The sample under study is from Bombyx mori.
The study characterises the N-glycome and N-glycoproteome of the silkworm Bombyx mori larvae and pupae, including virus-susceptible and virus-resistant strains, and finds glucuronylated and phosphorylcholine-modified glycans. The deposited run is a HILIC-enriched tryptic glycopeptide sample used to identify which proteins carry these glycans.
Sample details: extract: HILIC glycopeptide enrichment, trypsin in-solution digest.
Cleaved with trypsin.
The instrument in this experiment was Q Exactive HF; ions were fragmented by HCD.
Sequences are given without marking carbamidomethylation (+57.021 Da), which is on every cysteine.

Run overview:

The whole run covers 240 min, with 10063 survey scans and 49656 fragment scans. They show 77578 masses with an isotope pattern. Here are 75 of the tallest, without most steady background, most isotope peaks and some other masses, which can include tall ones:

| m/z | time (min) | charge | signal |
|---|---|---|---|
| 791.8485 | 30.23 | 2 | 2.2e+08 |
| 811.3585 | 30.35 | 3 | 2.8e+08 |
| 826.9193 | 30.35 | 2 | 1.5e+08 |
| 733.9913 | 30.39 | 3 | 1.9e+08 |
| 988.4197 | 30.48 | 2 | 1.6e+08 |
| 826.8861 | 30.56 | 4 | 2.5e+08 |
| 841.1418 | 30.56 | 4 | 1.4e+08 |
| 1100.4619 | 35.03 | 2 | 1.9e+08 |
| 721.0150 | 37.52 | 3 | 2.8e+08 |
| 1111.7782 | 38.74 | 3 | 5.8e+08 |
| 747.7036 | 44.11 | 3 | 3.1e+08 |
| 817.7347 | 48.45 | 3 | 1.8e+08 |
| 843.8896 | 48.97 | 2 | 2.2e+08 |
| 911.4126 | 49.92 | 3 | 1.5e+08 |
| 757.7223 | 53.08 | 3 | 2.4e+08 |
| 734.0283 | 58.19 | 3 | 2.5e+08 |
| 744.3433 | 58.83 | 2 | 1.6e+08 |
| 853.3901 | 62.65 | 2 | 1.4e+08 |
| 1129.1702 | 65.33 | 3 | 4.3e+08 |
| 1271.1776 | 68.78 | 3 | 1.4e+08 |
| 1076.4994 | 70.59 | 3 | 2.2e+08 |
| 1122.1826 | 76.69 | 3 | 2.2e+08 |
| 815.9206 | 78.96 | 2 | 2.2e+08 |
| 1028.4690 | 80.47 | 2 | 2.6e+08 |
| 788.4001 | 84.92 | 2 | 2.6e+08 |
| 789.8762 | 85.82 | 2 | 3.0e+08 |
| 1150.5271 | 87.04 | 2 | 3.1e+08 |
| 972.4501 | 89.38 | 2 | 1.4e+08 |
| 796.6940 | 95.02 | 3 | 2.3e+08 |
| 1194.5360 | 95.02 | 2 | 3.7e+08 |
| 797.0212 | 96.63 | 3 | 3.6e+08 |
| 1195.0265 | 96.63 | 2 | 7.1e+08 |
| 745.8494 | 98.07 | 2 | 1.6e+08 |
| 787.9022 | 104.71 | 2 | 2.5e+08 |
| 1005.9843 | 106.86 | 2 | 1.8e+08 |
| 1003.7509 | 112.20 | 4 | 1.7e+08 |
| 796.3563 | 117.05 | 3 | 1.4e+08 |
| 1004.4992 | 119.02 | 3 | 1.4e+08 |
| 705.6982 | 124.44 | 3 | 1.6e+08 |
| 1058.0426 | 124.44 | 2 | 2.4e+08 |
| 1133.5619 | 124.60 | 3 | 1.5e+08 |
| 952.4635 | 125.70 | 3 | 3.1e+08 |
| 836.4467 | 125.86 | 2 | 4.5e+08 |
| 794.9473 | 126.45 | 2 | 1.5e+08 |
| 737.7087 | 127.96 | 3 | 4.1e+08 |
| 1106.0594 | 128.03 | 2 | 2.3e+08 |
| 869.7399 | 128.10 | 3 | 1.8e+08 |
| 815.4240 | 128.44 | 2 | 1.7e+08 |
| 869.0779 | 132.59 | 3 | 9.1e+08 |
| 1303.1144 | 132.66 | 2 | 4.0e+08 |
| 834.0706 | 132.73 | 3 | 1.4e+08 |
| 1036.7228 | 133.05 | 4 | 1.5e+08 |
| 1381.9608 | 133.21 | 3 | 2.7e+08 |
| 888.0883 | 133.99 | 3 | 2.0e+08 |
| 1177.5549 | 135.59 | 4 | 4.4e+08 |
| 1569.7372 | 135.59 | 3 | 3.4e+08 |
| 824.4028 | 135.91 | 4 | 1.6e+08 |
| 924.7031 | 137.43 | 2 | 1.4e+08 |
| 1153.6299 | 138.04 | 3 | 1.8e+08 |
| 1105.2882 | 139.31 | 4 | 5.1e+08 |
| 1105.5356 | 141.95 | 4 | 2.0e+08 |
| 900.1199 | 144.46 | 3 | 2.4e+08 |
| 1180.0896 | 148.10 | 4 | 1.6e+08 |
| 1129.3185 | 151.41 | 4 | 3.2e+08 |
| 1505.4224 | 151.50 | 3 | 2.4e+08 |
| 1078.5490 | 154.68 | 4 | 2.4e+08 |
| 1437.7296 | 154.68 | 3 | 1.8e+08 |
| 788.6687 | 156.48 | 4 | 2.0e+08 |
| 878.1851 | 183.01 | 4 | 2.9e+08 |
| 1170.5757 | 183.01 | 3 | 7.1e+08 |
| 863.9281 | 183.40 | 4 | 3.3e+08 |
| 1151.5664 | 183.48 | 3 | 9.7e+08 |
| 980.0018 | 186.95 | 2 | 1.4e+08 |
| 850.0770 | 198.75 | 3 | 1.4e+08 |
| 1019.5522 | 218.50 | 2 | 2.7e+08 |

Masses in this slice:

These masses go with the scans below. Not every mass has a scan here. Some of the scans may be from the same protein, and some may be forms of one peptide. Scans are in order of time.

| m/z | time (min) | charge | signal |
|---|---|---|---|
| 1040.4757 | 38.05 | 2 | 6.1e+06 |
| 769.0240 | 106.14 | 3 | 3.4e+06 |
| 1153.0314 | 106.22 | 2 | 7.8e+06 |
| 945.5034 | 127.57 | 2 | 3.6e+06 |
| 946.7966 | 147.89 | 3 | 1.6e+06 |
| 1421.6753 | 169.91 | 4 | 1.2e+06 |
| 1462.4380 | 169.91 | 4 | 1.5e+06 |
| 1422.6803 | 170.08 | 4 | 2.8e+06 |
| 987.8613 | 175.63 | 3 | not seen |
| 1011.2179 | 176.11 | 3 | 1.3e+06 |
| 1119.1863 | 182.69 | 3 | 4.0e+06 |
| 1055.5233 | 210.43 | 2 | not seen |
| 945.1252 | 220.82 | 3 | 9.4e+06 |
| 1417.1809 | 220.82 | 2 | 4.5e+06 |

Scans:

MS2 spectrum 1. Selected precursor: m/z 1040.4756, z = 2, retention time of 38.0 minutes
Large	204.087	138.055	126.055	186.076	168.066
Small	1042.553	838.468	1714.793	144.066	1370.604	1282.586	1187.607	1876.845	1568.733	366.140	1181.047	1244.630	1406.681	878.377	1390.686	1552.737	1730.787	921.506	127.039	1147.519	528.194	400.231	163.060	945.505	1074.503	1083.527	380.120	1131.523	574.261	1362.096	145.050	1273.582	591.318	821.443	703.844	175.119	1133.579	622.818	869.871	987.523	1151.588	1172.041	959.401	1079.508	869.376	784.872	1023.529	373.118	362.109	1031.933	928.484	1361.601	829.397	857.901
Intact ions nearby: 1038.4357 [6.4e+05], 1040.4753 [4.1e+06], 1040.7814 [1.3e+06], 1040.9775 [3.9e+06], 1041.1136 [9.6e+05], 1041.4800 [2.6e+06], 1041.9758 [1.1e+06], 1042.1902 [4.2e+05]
Assignment: unknown

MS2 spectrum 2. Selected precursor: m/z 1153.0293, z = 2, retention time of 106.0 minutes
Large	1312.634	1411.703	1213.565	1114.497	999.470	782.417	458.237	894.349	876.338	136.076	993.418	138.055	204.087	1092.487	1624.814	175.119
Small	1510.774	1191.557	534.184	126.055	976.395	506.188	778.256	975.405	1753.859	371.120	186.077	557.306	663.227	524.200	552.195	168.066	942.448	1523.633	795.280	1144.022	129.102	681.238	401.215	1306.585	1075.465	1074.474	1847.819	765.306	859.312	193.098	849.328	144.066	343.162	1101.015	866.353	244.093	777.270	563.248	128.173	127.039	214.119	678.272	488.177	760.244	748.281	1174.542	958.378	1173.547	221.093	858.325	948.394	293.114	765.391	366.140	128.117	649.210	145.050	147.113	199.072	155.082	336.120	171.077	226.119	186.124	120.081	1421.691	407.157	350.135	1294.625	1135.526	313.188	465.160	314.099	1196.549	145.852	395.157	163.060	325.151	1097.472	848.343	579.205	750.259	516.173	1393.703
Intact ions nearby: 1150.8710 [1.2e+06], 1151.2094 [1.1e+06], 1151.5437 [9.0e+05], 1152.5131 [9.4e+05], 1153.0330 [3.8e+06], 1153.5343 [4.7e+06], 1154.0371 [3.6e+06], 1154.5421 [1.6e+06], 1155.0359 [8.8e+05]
Assignment: ESDGYENVVVVDGCPQVGPER
Estimated confidence: near certain
Protein: Eukaryotic translation initiation factor 3 subunit B (eIF3-S9, Q1HDZ5)
Peak labels:
- immonium Y, 136.076
- internal-GP, 155.082
- y1, 175.119
- internal-NV-CO, 186.124
- internal-GY-CO, 193.098
- b2-H2O, 199.072
- internal-NV, 214.119
- internal-GY, 221.093
- internal-PQ, 226.119
- internal-EN, 244.093
- internal-YE, 293.114
- internal-NVV, 313.188
- b3-H2O, 314.099
- internal-ENV-H2O, 325.151
- internal-DGY, 336.120
- internal-ENV, 343.162
- internal-GYE, 350.135
- b4-H2O, 371.120
- y3, 401.215
- internal-YEN, 407.157
- y4, 458.237
- internal-DGYE, 465.160
- a5, 524.200
- b5-H2O, 534.184
- b5, 552.195
- y5, 557.306
- b6-H2O, 663.227
- b6, 681.238
- y7-NH3, 765.391
- b7-H2O, 777.270
- b7-NH3, 778.256
- y7, 782.417
- b7, 795.280
- a8, 866.353
- b8-H2O, 876.338
- b8, 894.349
- y8, 942.448
- b9-H2O, 975.405
- b9-NH3, 976.395
- b9, 993.418
- y9, 999.470
- b10-H2O, 1074.474
- b10-NH3, 1075.465
- b10, 1092.487
- y10-NH3, 1097.472
- y10, 1114.497
- prec-H2O^2, 1144.022
- b11-H2O, 1173.547
- b11-H2O M+1, 1174.542
- b11, 1191.557
- y11-NH3, 1196.549
- y11, 1213.565
- y12-H2O, 1294.625
- b12, 1306.585
- y12, 1312.634
- y13-H2O, 1393.703
- y13, 1411.703
- y14, 1510.774
- b14, 1523.633
- y15, 1624.814
- y16, 1753.859
- b17, 1847.819

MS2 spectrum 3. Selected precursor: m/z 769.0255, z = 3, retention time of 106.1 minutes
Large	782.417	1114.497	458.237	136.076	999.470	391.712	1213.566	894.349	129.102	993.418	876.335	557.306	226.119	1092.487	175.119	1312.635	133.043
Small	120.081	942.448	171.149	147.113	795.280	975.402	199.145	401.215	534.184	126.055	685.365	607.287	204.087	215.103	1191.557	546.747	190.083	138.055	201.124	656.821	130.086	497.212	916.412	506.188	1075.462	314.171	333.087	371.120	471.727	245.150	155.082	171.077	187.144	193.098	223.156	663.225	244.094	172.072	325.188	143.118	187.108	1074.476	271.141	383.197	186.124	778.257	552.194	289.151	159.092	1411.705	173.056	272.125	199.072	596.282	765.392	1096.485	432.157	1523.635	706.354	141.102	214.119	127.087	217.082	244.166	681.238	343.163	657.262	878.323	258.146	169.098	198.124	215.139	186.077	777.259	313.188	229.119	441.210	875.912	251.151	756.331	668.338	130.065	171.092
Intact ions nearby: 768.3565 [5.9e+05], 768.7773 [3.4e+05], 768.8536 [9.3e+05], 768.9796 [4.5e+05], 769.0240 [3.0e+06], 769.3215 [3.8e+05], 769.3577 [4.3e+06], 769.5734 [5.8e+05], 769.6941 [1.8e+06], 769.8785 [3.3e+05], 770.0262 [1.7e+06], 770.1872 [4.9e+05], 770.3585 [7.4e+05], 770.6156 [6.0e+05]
Same neutral mass as scan 2, at another charge and at about the same time. Recurring here: that scan's y5, y7, y8, y9, y10, y11, y12 and y13.
Assignment: ESDGYENVVVVDGCPQVGPER
Estimated confidence: near certain
Protein: Eukaryotic translation initiation factor 3 subunit B (eIF3-S9, Q1HDZ5)
Peak labels:
- internal-GP-CO, 127.087
- immonium C(cam), 133.043
- immonium Y, 136.076
- internal-GP, 155.082
- internal-VV-CO, 171.149
- internal-DG, 173.056
- y1, 175.119
- internal-NV-CO, 186.124
- internal-VD-CO, 187.108
- internal-PQ-CO, 198.124
- b2-H2O, 199.072
- internal-VV, 199.145
- internal-NV, 214.119
- internal-VD, 215.103
- b2, 217.082
- internal-PQ, 226.119
- internal-EN, 244.094
- internal-VDG, 272.125
- internal-NVV, 313.188
- internal-VVD, 314.171
- internal-PQV, 325.188
- internal-DGC, 333.087
- internal-ENV, 343.163
- b4-H2O, 371.120
- y7^2, 391.712
- y3, 401.215
- internal-VDGC, 432.157
- y4-NH3, 441.210
- y4, 458.237
- y8^2, 471.727
- b5-H2O, 534.184
- b5, 552.194
- y5, 557.306
- y11^2, 607.287
- y12^2, 656.821
- b6-H2O, 663.225
- y6-NH3, 668.338
- b6, 681.238
- y6, 685.365
- y13^2, 706.354
- y7-NH3, 765.392
- b7-NH3, 778.257
- y7, 782.417
- b7, 795.280
- b8-H2O, 876.335
- b8, 894.349
- y8, 942.448
- b9-H2O, 975.402
- b9, 993.418
- y9, 999.470
- b10-H2O, 1074.476
- b10-NH3, 1075.462
- b10, 1092.487
- y10-H2O, 1096.485
- y10, 1114.497
- b11, 1191.557
- y11, 1213.566
- y12, 1312.635
- y13, 1411.705
- b14, 1523.635

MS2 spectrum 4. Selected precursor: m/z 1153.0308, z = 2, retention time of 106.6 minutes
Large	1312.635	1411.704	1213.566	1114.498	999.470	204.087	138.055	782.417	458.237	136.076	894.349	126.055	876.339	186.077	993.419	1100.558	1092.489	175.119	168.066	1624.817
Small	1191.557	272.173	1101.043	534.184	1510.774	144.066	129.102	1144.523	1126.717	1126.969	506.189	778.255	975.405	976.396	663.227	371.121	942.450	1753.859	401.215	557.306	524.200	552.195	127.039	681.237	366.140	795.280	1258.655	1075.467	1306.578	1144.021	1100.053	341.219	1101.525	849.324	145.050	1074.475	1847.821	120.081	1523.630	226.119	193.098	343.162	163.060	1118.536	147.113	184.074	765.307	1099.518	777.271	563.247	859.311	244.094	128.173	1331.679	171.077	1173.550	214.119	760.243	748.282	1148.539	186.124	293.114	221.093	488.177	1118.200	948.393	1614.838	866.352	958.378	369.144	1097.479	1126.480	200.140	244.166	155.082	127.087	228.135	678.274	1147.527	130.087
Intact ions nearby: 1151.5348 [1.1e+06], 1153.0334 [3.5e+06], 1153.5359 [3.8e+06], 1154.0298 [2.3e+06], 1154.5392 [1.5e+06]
Same precursor as scan 2. Shared peaks include that scan's y9, y10, y11, y12, y13, y14, y15 and y16.
Assignment: ESDGYENVVVVDGCPQVGPER
Estimated confidence: near certain
Protein: Eukaryotic translation initiation factor 3 subunit B (eIF3-S9, Q1HDZ5)
Peak labels:
- internal-GP-CO, 127.087
- immonium Y, 136.076
- internal-GP, 155.082
- y1, 175.119
- internal-NV-CO, 186.124
- internal-GY-CO, 193.098
- internal-QV-CO, 200.140
- internal-NV, 214.119
- internal-GY, 221.093
- internal-PQ, 226.119
- internal-QV, 228.135
- internal-EN, 244.094
- internal-YE, 293.114
- internal-ENV, 343.162
- b4-H2O, 371.121
- y3, 401.215
- y4, 458.237
- a5, 524.200
- b5-H2O, 534.184
- b5, 552.195
- y5, 557.306
- b6-H2O, 663.227
- b6, 681.237
- b7-H2O, 777.271
- b7-NH3, 778.255
- y7, 782.417
- b7, 795.280
- a8, 866.352
- b8-H2O, 876.339
- b8, 894.349
- y8, 942.450
- b9-H2O, 975.405
- b9-NH3, 976.396
- b9, 993.419
- y9, 999.470
- b10-H2O, 1074.475
- b10-NH3, 1075.467
- b10, 1092.489
- y10-NH3, 1097.479
- y10, 1114.498
- prec-H2O^2, 1144.021
- prec-NH3^2, 1144.523
- b11-H2O, 1173.550
- b11, 1191.557
- y11, 1213.566
- b12, 1306.578
- y12, 1312.635
- y13, 1411.704
- y14, 1510.774
- b14, 1523.630
- y15, 1624.817
- y16, 1753.859
- b17, 1847.821

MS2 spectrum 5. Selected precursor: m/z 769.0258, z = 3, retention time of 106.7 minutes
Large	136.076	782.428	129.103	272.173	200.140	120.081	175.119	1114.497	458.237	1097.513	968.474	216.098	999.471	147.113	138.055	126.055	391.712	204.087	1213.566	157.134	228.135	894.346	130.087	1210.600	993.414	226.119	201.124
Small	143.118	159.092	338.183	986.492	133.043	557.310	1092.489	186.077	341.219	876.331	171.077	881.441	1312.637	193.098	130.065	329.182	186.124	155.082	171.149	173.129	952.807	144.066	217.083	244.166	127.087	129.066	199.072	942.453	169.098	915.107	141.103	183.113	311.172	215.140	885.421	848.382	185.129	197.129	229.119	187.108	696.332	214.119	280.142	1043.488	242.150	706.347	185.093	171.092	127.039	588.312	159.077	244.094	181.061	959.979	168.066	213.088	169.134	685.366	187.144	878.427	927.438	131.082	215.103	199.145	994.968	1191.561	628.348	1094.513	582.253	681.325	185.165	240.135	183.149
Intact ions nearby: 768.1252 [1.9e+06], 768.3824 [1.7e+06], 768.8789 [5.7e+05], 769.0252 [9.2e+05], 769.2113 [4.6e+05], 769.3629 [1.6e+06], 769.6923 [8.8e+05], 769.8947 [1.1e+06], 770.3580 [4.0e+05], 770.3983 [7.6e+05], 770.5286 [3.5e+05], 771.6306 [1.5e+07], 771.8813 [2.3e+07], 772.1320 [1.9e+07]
The same precursor as scan 3. Recurring here: scan 3's y5, y6, y7^2, y8, y9, y10, y11 and y12.
Assignment: ESDGYENVVVVDGCPQVGPER
Estimated confidence: near certain
Protein: Eukaryotic translation initiation factor 3 subunit B (eIF3-S9, Q1HDZ5)
Peak labels:
- immonium C(cam), 133.043
- immonium Y, 136.076
- y1, 175.119
- b2-H2O, 199.072
- b2, 217.083
- y7^2, 391.712
- y4, 458.237
- y5, 557.310
- y6, 685.366
- b8, 894.346
- y8, 942.453
- b9, 993.414
- y9, 999.471
- b10, 1092.489
- y10, 1114.497
- b11, 1191.561
- y11, 1213.566
- y12, 1312.637

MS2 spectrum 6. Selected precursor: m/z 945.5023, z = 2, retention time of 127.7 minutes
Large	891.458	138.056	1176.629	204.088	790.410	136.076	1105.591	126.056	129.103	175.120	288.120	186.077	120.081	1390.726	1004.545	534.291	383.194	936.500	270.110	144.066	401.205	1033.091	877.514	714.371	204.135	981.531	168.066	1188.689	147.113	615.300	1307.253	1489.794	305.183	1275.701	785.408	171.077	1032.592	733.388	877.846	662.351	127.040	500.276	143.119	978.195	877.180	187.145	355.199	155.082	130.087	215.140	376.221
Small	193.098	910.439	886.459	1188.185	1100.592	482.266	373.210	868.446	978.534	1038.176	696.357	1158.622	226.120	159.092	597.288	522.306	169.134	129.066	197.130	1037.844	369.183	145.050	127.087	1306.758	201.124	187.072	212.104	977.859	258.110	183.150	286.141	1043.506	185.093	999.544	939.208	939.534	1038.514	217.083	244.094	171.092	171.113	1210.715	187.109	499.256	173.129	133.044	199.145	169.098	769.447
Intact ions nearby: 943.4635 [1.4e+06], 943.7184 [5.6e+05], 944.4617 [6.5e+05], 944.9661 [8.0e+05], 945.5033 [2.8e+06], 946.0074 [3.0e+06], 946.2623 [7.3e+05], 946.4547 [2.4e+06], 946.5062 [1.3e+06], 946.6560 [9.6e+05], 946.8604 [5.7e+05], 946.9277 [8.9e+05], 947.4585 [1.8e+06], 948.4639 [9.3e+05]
Assignment: ADTIVDVATLTGAQGTATGK
Estimated confidence: near certain
Protein: Cytosol aminopeptidase domain-containing protein (A0A8R2M479)
Peak labels:
- internal-GA, 129.066
- y1-H2O, 129.103
- y1-NH3, 130.087
- internal-VA-CO, 143.119
- y1, 147.113
- internal-VA, 171.113
- b2, 187.072
- y2-NH3, 187.109
- internal-TI-CO, 187.145
- internal-TI-H2O, 197.130
- y2, 204.135
- internal-TI, 215.140
- internal-DT, 217.083
- b3-H2O, 270.110
- internal-DVA, 286.141
- b3, 288.120
- y3, 305.183
- a4, 373.210
- y4, 376.221
- b4-H2O, 383.194
- b4, 401.205
- b5-H2O, 482.266
- b5, 500.276
- y6, 534.291
- b6-H2O, 597.288
- b6, 615.300
- y7, 662.351
- b7-H2O, 696.357
- b7, 714.371
- y8, 733.388
- b8, 785.408
- y9, 790.410
- b9-H2O, 868.446
- b9, 886.459
- y10, 891.458
- prec-H2O^2, 936.500
- b10-H2O, 981.531
- b10, 999.544
- y11, 1004.545
- b11, 1100.592
- y12, 1105.591
- y13-H2O, 1158.622
- y13, 1176.629
- y14, 1275.701
- y15, 1390.726
- y16, 1489.794

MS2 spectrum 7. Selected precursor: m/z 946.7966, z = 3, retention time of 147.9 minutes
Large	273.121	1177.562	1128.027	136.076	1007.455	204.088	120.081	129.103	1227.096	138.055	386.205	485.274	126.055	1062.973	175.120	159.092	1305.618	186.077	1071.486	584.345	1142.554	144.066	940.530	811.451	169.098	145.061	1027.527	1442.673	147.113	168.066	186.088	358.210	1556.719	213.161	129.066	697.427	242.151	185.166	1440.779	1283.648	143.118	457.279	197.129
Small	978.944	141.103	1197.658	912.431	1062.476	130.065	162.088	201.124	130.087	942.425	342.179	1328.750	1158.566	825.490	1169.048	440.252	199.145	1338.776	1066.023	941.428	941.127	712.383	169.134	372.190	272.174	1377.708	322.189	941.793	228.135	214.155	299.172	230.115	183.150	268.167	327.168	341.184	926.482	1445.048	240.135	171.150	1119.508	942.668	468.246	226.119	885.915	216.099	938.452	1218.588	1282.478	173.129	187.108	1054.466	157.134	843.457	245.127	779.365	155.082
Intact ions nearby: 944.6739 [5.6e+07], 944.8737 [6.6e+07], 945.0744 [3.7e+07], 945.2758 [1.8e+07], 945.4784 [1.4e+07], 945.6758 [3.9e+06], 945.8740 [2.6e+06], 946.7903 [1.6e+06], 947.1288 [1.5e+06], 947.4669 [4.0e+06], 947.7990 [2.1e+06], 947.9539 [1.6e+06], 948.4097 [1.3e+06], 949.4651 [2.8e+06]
Assignment: SGQIVVLQGGEDVNHYDTDVQYVFR
Estimated confidence: near certain
Protein: Xaa-Pro dipeptidase (A0A8R2M4C2)
Peak labels:
- immonium F, 120.081
- immonium Y, 136.076
- b2, 145.061
- internal-VV-CO, 171.150
- y1, 175.120
- internal-IV-CO, 185.166
- internal-GQ, 186.088
- internal-VV, 199.145
- internal-IV, 213.161
- internal-QI-CO, 214.155
- internal-VQ, 228.135
- internal-QI, 242.151
- a3, 245.127
- b3, 273.121
- internal-GQI, 299.172
- y2, 322.189
- a4, 358.210
- b4, 386.205
- a5, 457.279
- b5-NH3, 468.246
- b5, 485.274
- b6, 584.345
- b7, 697.427
- y5, 712.383
- y6, 811.451
- b8, 825.490
- y14^2, 885.915
- y7, 926.482
- prec-NH3^3, 941.127
- y15-H2O^2, 941.428
- y16^2, 978.944
- y17^2, 1007.455
- y8, 1027.527
- y18-H2O^2, 1062.476
- y18-NH3^2, 1062.973
- y18^2, 1071.486
- y9, 1142.554
- y20-NH3^2, 1169.048
- y20^2, 1177.562
- y21-NH3^2, 1218.588
- y21^2, 1227.096
- y22^2, 1283.648
- y10, 1305.618
- y11, 1442.673
- y12, 1556.719

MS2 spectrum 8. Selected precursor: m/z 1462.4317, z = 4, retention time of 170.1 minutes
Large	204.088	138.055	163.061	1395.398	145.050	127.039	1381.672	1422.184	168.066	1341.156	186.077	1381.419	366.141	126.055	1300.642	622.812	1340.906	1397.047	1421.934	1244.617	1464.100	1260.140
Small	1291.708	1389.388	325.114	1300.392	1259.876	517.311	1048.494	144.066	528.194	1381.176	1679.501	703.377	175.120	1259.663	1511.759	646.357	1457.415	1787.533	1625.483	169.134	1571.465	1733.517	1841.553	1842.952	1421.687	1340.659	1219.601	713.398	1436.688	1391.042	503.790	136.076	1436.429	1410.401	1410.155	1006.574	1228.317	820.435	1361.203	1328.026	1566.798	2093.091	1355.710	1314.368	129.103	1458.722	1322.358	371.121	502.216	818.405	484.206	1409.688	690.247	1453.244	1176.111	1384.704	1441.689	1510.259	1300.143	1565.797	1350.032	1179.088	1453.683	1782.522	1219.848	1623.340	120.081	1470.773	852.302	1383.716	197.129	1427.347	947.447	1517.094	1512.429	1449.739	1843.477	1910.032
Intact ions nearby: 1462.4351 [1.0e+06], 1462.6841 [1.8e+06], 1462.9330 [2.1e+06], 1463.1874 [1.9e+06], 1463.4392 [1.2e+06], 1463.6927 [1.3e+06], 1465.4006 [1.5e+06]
Assignment: unassigned

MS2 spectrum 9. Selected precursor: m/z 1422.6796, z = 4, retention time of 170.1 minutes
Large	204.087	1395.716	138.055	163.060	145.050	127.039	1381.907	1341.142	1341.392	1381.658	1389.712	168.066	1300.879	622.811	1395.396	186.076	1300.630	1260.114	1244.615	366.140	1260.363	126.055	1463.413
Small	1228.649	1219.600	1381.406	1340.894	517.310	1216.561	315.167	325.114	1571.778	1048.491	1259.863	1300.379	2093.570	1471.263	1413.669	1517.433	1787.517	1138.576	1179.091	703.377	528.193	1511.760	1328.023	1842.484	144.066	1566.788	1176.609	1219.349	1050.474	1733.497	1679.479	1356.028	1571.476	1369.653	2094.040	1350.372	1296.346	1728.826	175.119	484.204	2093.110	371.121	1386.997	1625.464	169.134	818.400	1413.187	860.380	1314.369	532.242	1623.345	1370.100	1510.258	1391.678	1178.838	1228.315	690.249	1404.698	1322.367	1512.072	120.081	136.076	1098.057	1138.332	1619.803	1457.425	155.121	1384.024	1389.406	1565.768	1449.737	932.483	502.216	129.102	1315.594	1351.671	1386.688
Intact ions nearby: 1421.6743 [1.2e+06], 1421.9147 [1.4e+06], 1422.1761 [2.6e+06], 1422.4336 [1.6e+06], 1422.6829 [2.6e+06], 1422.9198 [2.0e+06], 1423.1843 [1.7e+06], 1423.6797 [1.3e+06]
Assignment: not identified

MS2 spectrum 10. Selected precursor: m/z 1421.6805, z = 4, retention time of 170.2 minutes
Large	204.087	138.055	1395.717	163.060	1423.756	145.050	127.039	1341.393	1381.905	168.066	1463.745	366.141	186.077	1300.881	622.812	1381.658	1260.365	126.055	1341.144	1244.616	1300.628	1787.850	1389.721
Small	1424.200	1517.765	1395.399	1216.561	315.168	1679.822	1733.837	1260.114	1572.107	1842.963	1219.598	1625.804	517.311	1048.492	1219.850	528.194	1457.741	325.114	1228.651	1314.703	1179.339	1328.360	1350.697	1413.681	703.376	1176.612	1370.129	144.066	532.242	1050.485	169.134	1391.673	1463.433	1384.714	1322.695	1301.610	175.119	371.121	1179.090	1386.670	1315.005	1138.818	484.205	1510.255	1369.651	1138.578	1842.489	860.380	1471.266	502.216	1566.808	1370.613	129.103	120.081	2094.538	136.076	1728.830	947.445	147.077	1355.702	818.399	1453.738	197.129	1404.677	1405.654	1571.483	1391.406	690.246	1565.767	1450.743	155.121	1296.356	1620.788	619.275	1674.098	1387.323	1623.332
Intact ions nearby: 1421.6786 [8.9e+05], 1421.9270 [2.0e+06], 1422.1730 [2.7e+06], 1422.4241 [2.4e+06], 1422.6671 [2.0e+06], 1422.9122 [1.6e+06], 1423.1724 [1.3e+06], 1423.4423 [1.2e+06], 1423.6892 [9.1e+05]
Assignment: none found

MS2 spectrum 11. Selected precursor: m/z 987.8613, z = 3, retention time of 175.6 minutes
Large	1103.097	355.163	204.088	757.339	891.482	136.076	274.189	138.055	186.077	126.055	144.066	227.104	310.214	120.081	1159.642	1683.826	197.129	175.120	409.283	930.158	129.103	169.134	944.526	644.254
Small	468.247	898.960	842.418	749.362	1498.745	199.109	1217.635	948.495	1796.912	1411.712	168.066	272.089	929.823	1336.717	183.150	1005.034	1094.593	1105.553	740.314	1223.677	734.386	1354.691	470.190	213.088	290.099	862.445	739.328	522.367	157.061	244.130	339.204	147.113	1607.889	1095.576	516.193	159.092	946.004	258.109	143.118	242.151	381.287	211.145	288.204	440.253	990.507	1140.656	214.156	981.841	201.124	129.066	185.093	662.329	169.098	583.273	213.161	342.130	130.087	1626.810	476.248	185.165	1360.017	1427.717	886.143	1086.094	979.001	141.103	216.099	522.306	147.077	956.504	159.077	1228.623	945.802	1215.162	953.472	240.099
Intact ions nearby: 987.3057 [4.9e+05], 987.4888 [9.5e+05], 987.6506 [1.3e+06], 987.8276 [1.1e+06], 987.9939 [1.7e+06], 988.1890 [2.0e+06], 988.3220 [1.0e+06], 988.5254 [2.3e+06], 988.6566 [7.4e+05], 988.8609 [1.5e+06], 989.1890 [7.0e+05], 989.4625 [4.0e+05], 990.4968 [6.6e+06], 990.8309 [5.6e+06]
Assignment: SSDPEQLPVLVIGQSGHLNQLSWSDVR
Estimated confidence: near certain
Protein: Cytosol aminopeptidase domain-containing protein (A0A8R2M479)
Peak labels:
- a2, 147.077
- b2-H2O, 157.061
- immonium W, 159.092
- y1, 175.120
- b3-H2O, 272.089
- y2, 274.189
- b3, 290.099
- internal-LPV, 310.214
- internal-QLP, 339.204
- internal-DPE, 342.130
- internal-PEQ, 355.163
- internal-PVLV, 409.283
- internal-PEQL, 468.247
- internal-DPEQ, 470.190
- y4, 476.248
- b5, 516.193
- internal-PVLVI, 522.367
- b6, 644.254
- y5, 662.329
- b7-H2O, 739.328
- b7-NH3, 740.314
- y6, 749.362
- b7, 757.339
- y15^2, 842.418
- y7, 862.445
- y24^3, 891.482
- y16^2, 898.960
- y25^3, 929.823
- y25^3 M+1, 930.158
- y17^2, 948.495
- prec-H2O^3, 981.841
- y8, 990.507
- y18^2, 1005.034
- y20-NH3^2, 1094.593
- y20^2, 1103.097
- y21^2, 1159.642
- y22-NH3^2, 1215.162
- y10, 1217.635
- y22^2, 1223.677
- y24^2, 1336.717
- y11, 1354.691
- y12, 1411.712
- y13, 1498.745
- y14, 1626.810
- y15, 1683.826
- y16, 1796.912

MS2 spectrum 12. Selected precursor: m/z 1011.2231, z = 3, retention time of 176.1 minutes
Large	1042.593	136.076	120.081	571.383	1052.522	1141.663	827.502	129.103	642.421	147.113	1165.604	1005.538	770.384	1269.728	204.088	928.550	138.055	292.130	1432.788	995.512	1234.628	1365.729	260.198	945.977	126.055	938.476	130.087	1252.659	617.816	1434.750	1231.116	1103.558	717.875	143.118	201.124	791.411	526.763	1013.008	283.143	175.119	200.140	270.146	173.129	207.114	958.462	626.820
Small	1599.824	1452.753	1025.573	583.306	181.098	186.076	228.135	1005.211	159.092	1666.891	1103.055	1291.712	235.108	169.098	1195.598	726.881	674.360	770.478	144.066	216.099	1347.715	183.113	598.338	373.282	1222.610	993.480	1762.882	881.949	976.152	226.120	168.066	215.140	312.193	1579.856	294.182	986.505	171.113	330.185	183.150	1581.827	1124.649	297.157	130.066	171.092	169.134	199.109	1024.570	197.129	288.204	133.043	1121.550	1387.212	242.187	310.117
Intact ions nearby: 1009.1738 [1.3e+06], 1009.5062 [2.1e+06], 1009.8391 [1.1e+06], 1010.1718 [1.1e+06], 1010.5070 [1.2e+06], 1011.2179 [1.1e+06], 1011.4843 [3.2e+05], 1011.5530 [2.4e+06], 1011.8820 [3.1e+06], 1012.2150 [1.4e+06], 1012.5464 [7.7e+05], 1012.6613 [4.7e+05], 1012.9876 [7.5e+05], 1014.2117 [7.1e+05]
Assignment: FSIIHGDPANISISFYQVNTGQAPTLLK
Estimated confidence: near certain
Protein: Eukaryotic translation initiation factor 3 subunit B (eIF3-S9, Q1HDZ5)
Peak labels:
- immonium F, 120.081
- y1-H2O, 129.103
- y1-NH3, 130.087
- immonium Y, 136.076
- y1, 147.113
- internal-PA, 169.098
- internal-PT-CO, 171.113
- internal-SI-CO, 173.129
- internal-PT-H2O, 181.098
- internal-SI-H2O, 183.113
- internal-TL-H2O, 197.129
- internal-PT, 199.109
- internal-NI-CO, 200.140
- internal-SI, 201.124
- a2, 207.114
- internal-TL, 215.140
- internal-NT, 216.099
- internal-NI, 228.135
- b2, 235.108
- y2-H2O, 242.187
- y2, 260.198
- internal-APT, 270.146
- internal-PAN, 283.143
- internal-YQ, 292.130
- internal-PTL-H2O, 294.182
- internal-QAP, 297.157
- internal-HGD, 310.117
- internal-PTL, 312.193
- b3-H2O, 330.185
- y3, 373.282
- b10^2, 526.763
- y5, 571.383
- b11^2, 583.306
- b5, 598.338
- b12-H2O^2, 617.816
- b12^2, 626.820
- y6, 642.421
- b13-H2O^2, 674.360
- b14-H2O^2, 717.875
- b14^2, 726.881
- b7, 770.384
- y7, 770.478
- b15-H2O^2, 791.411
- y8, 827.502
- b16^2, 881.949
- y9, 928.550
- b9, 938.476
- b17^2, 945.977
- b18-H2O^2, 986.505
- b18^2, 995.512
- prec-NH3^3, 1005.538
- y10-NH3, 1025.573
- y10, 1042.593
- b10, 1052.522
- b20^2, 1103.055
- b20^2 M+1, 1103.558
- y11, 1141.663
- b11, 1165.604
- b22^2, 1195.598
- b23-NH3^2, 1222.610
- b23^2, 1231.116
- b12-H2O, 1234.628
- y12, 1269.728
- b13-H2O, 1347.715
- b13, 1365.729
- y13, 1432.788
- b14-H2O, 1434.750
- b14, 1452.753
- y14, 1579.856
- b15, 1599.824
- y15, 1666.891
- b16, 1762.882

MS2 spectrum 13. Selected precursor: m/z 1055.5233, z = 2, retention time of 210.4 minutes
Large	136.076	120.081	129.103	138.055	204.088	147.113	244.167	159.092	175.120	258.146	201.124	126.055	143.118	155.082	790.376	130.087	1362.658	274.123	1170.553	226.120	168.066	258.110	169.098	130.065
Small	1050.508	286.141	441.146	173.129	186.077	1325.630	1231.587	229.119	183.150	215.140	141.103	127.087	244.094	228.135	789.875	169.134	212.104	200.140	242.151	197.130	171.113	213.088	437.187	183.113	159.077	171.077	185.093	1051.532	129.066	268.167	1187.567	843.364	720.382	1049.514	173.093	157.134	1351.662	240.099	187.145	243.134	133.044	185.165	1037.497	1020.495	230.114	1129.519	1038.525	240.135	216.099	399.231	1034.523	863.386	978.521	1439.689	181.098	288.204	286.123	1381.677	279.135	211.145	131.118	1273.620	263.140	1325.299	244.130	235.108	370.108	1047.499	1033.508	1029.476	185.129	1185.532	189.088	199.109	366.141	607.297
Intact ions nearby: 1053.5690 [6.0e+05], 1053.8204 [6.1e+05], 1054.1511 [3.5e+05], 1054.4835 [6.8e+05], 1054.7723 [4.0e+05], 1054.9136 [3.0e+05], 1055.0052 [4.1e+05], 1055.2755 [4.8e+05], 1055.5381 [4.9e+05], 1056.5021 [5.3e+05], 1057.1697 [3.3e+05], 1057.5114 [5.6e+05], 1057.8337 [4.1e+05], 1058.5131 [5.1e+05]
Assignment: QEDAQDRERLSQHTQLR
Estimated confidence: long shot
Protein: non-specific serine/threonine protein kinase (A0A8R2M682), if the peptide is right
Peak labels:
- y1, 175.120
- a2, 230.114
- b2-H2O, 240.099
- b2, 258.110
- y2, 288.204
- y3-NH3, 399.231
- b7, 843.364

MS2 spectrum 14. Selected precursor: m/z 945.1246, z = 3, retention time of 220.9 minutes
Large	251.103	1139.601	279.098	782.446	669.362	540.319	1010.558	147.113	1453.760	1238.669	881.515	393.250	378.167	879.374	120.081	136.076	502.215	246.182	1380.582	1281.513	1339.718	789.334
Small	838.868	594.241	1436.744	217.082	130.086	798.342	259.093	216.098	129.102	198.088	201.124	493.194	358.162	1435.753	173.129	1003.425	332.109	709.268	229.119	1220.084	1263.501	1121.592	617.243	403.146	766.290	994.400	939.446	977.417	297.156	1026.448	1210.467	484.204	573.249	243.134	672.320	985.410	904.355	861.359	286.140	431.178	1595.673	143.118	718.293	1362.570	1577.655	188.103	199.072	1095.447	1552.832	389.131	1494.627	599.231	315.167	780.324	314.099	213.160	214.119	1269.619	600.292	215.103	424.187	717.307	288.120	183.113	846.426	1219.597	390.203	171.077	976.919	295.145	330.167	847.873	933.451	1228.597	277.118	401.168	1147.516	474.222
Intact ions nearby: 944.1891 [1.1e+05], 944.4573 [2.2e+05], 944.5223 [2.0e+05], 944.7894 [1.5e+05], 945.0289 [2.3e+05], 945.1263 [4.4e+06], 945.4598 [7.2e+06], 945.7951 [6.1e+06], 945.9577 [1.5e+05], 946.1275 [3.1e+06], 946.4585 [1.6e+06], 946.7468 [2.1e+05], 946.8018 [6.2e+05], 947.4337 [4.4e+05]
Assignment: DYVDTDGLDTDAVNTVEEVIEFFVK
Estimated confidence: near certain
Protein: Eukaryotic translation initiation factor 3 subunit B (eIF3-S9, Q1HDZ5)
Peak labels:
- immonium F, 120.081
- y1-H2O, 129.102
- y1-NH3, 130.086
- immonium Y, 136.076
- y1, 147.113
- internal-TV-CO, 173.129
- internal-TV-H2O, 183.113
- internal-NT-CO, 188.103
- internal-NT-H2O, 198.088
- internal-DT-H2O, 199.072
- internal-TV, 201.124
- internal-VI, 213.160
- internal-VN, 214.119
- internal-VD, 215.103
- internal-NT, 216.098
- internal-DT, 217.082
- internal-LD, 229.119
- internal-IE, 243.134
- y2, 246.182
- a2, 251.103
- internal-EE, 259.093
- internal-EF, 277.118
- b2, 279.098
- internal-DGL, 286.140
- internal-TDA, 288.120
- internal-FF, 295.145
- internal-VNT-H2O, 297.156
- internal-DTD-H2O, 314.099
- internal-VNT, 315.167
- internal-LDT, 330.167
- internal-DTD, 332.109
- internal-VEE, 358.162
- b3, 378.167
- internal-DTDG, 389.131
- internal-IEF, 390.203
- y3, 393.250
- internal-DGLD, 401.168
- internal-DTDA, 403.146
- internal-EFF, 424.187
- internal-VDTD, 431.178
- b4, 493.194
- y4, 540.319
- b5, 594.241
- y5, 669.362
- b6, 709.268
- b7, 766.290
- y6, 782.446
- b8-H2O, 861.359
- b8, 879.374
- y7, 881.515
- prec-NH3^3, 939.446
- b9, 994.400
- y8, 1010.558
- b10, 1095.447
- y9-H2O, 1121.592
- y9, 1139.601
- b11, 1210.467
- y22-H2O^2, 1219.597
- y22-NH3^2, 1220.084
- y22^2, 1228.597
- y10, 1238.669
- b12-H2O, 1263.501
- y23-NH3^2, 1269.619
- b12, 1281.513
- y11, 1339.718
- b13-H2O, 1362.570
- b13, 1380.582
- y12-H2O, 1435.753
- y12-NH3, 1436.744
- y12, 1453.760
- b14, 1494.627
- y13, 1552.832
- b15-H2O, 1577.655
- b15, 1595.673

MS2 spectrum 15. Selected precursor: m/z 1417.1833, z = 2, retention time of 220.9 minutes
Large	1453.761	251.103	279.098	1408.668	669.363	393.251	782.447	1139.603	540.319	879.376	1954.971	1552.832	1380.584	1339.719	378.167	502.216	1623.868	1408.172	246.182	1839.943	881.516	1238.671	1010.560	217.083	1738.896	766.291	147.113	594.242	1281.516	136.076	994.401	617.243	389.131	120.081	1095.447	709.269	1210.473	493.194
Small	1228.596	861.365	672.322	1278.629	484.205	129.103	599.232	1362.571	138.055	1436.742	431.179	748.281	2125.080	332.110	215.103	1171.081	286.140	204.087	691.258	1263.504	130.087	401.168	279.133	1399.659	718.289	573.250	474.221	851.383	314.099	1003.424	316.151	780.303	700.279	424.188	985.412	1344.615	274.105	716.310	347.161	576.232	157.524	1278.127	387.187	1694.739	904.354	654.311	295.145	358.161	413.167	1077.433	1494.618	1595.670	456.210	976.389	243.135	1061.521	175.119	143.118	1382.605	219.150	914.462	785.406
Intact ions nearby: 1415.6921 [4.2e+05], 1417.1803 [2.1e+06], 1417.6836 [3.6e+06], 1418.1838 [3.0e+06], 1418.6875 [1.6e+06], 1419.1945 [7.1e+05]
Same neutral mass as scan 14, in a different charge state and at about the same time. The peaks in common include scan 14's y7, y8, y9, y10, y11, y12, y13 and y22^2.
Assignment: DYVDTDGLDTDAVNTVEEVIEFFVK
Estimated confidence: near certain
Protein: Eukaryotic translation initiation factor 3 subunit B (eIF3-S9, Q1HDZ5)
Peak labels:
- immonium F, 120.081
- y1-H2O, 129.103
- y1-NH3, 130.087
- immonium Y, 136.076
- y1, 147.113
- internal-VD, 215.103
- internal-DT, 217.083
- internal-IE, 243.135
- y2, 246.182
- a2, 251.103
- internal-TDG, 274.105
- b2, 279.098
- internal-DGL, 286.140
- internal-FF, 295.145
- internal-DTD-H2O, 314.099
- internal-VDT, 316.151
- internal-DTD, 332.110
- internal-VEE, 358.161
- b3, 378.167
- internal-TDGL, 387.187
- internal-DTDG, 389.131
- y3, 393.251
- internal-DGLD, 401.168
- internal-EFF, 424.188
- internal-VDTD, 431.179
- b4, 493.194
- y4, 540.319
- b5-H2O, 576.232
- b5, 594.242
- y5, 669.363
- b6-H2O, 691.258
- b6, 709.269
- b7-H2O, 748.281
- b7, 766.291
- y6, 782.447
- a8, 851.383
- b8-H2O, 861.365
- b8, 879.376
- y7, 881.516
- b9-H2O, 976.389
- b9, 994.401
- y8, 1010.560
- b10-H2O, 1077.433
- b10, 1095.447
- y9, 1139.603
- y21^2, 1171.081
- b11, 1210.473
- y22^2, 1228.596
- y10, 1238.671
- b12-H2O, 1263.504
- y23^2, 1278.127
- y23^2 M+1, 1278.629
- b12, 1281.516
- y11, 1339.719
- b13-H2O, 1362.571
- b13, 1380.584
- prec-H2O^2, 1408.172
- prec-NH3^2, 1408.668
- y12-NH3, 1436.742
- y12, 1453.761
- b14, 1494.618
- y13, 1552.832
- b15, 1595.670
- y14, 1623.868
- b16, 1694.739
- y15, 1738.896
- y16, 1839.943
- y17, 1954.971
- y19, 2125.080

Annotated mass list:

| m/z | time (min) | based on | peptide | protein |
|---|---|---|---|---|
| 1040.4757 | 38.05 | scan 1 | unknown | - |
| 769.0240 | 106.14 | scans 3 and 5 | ESDGYENVVVVDGCPQVGPER | eIF3-S9 |
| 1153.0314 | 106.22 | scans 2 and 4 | ESDGYENVVVVDGCPQVGPER | eIF3-S9 |
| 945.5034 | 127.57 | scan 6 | ADTIVDVATLTGAQGTATGK | Cytosol aminopeptidase domain-containing protein (A0A8R2M479) |
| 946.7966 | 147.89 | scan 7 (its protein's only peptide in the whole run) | SGQIVVLQGGEDVNHYDTDVQYVFR | Xaa-Pro dipeptidase (A0A8R2M4C2) (rests on one peptide) |
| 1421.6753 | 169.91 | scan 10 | unknown | - |
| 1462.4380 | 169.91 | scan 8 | unknown | - |
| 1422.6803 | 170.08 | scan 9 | unknown | - |
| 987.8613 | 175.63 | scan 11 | SSDPEQLPVLVIGQSGHLNQLSWSDVR | Cytosol aminopeptidase domain-containing protein (A0A8R2M479) |
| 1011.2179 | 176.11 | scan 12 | FSIIHGDPANISISFYQVNTGQAPTLLK | eIF3-S9 |
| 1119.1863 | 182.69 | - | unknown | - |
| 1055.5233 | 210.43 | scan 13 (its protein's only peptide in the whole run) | QEDAQDRERLSQHTQLR (only a guess) | non-specific serine/threonine protein kinase (A0A8R2M682), if the peptide is right (rests on one peptide) |
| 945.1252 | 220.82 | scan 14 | DYVDTDGLDTDAVNTVEEVIEFFVK | eIF3-S9 |
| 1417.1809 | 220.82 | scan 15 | DYVDTDGLDTDAVNTVEEVIEFFVK | eIF3-S9 |

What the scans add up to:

- Scans 2, 3, 4, 5, 12, 14 and 15: 3 peptides of Eukaryotic translation initiation factor 3 subunit B (eIF3-S9, Q1HDZ5). These scans cover residues 54-74, 461-488 and 664-688 of its 695 residues.
- Scans 6 and 11: 2 peptides of Cytosol aminopeptidase domain-containing protein (A0A8R2M479). These scans cover residues 39-65 and 403-422 of its 546 residues.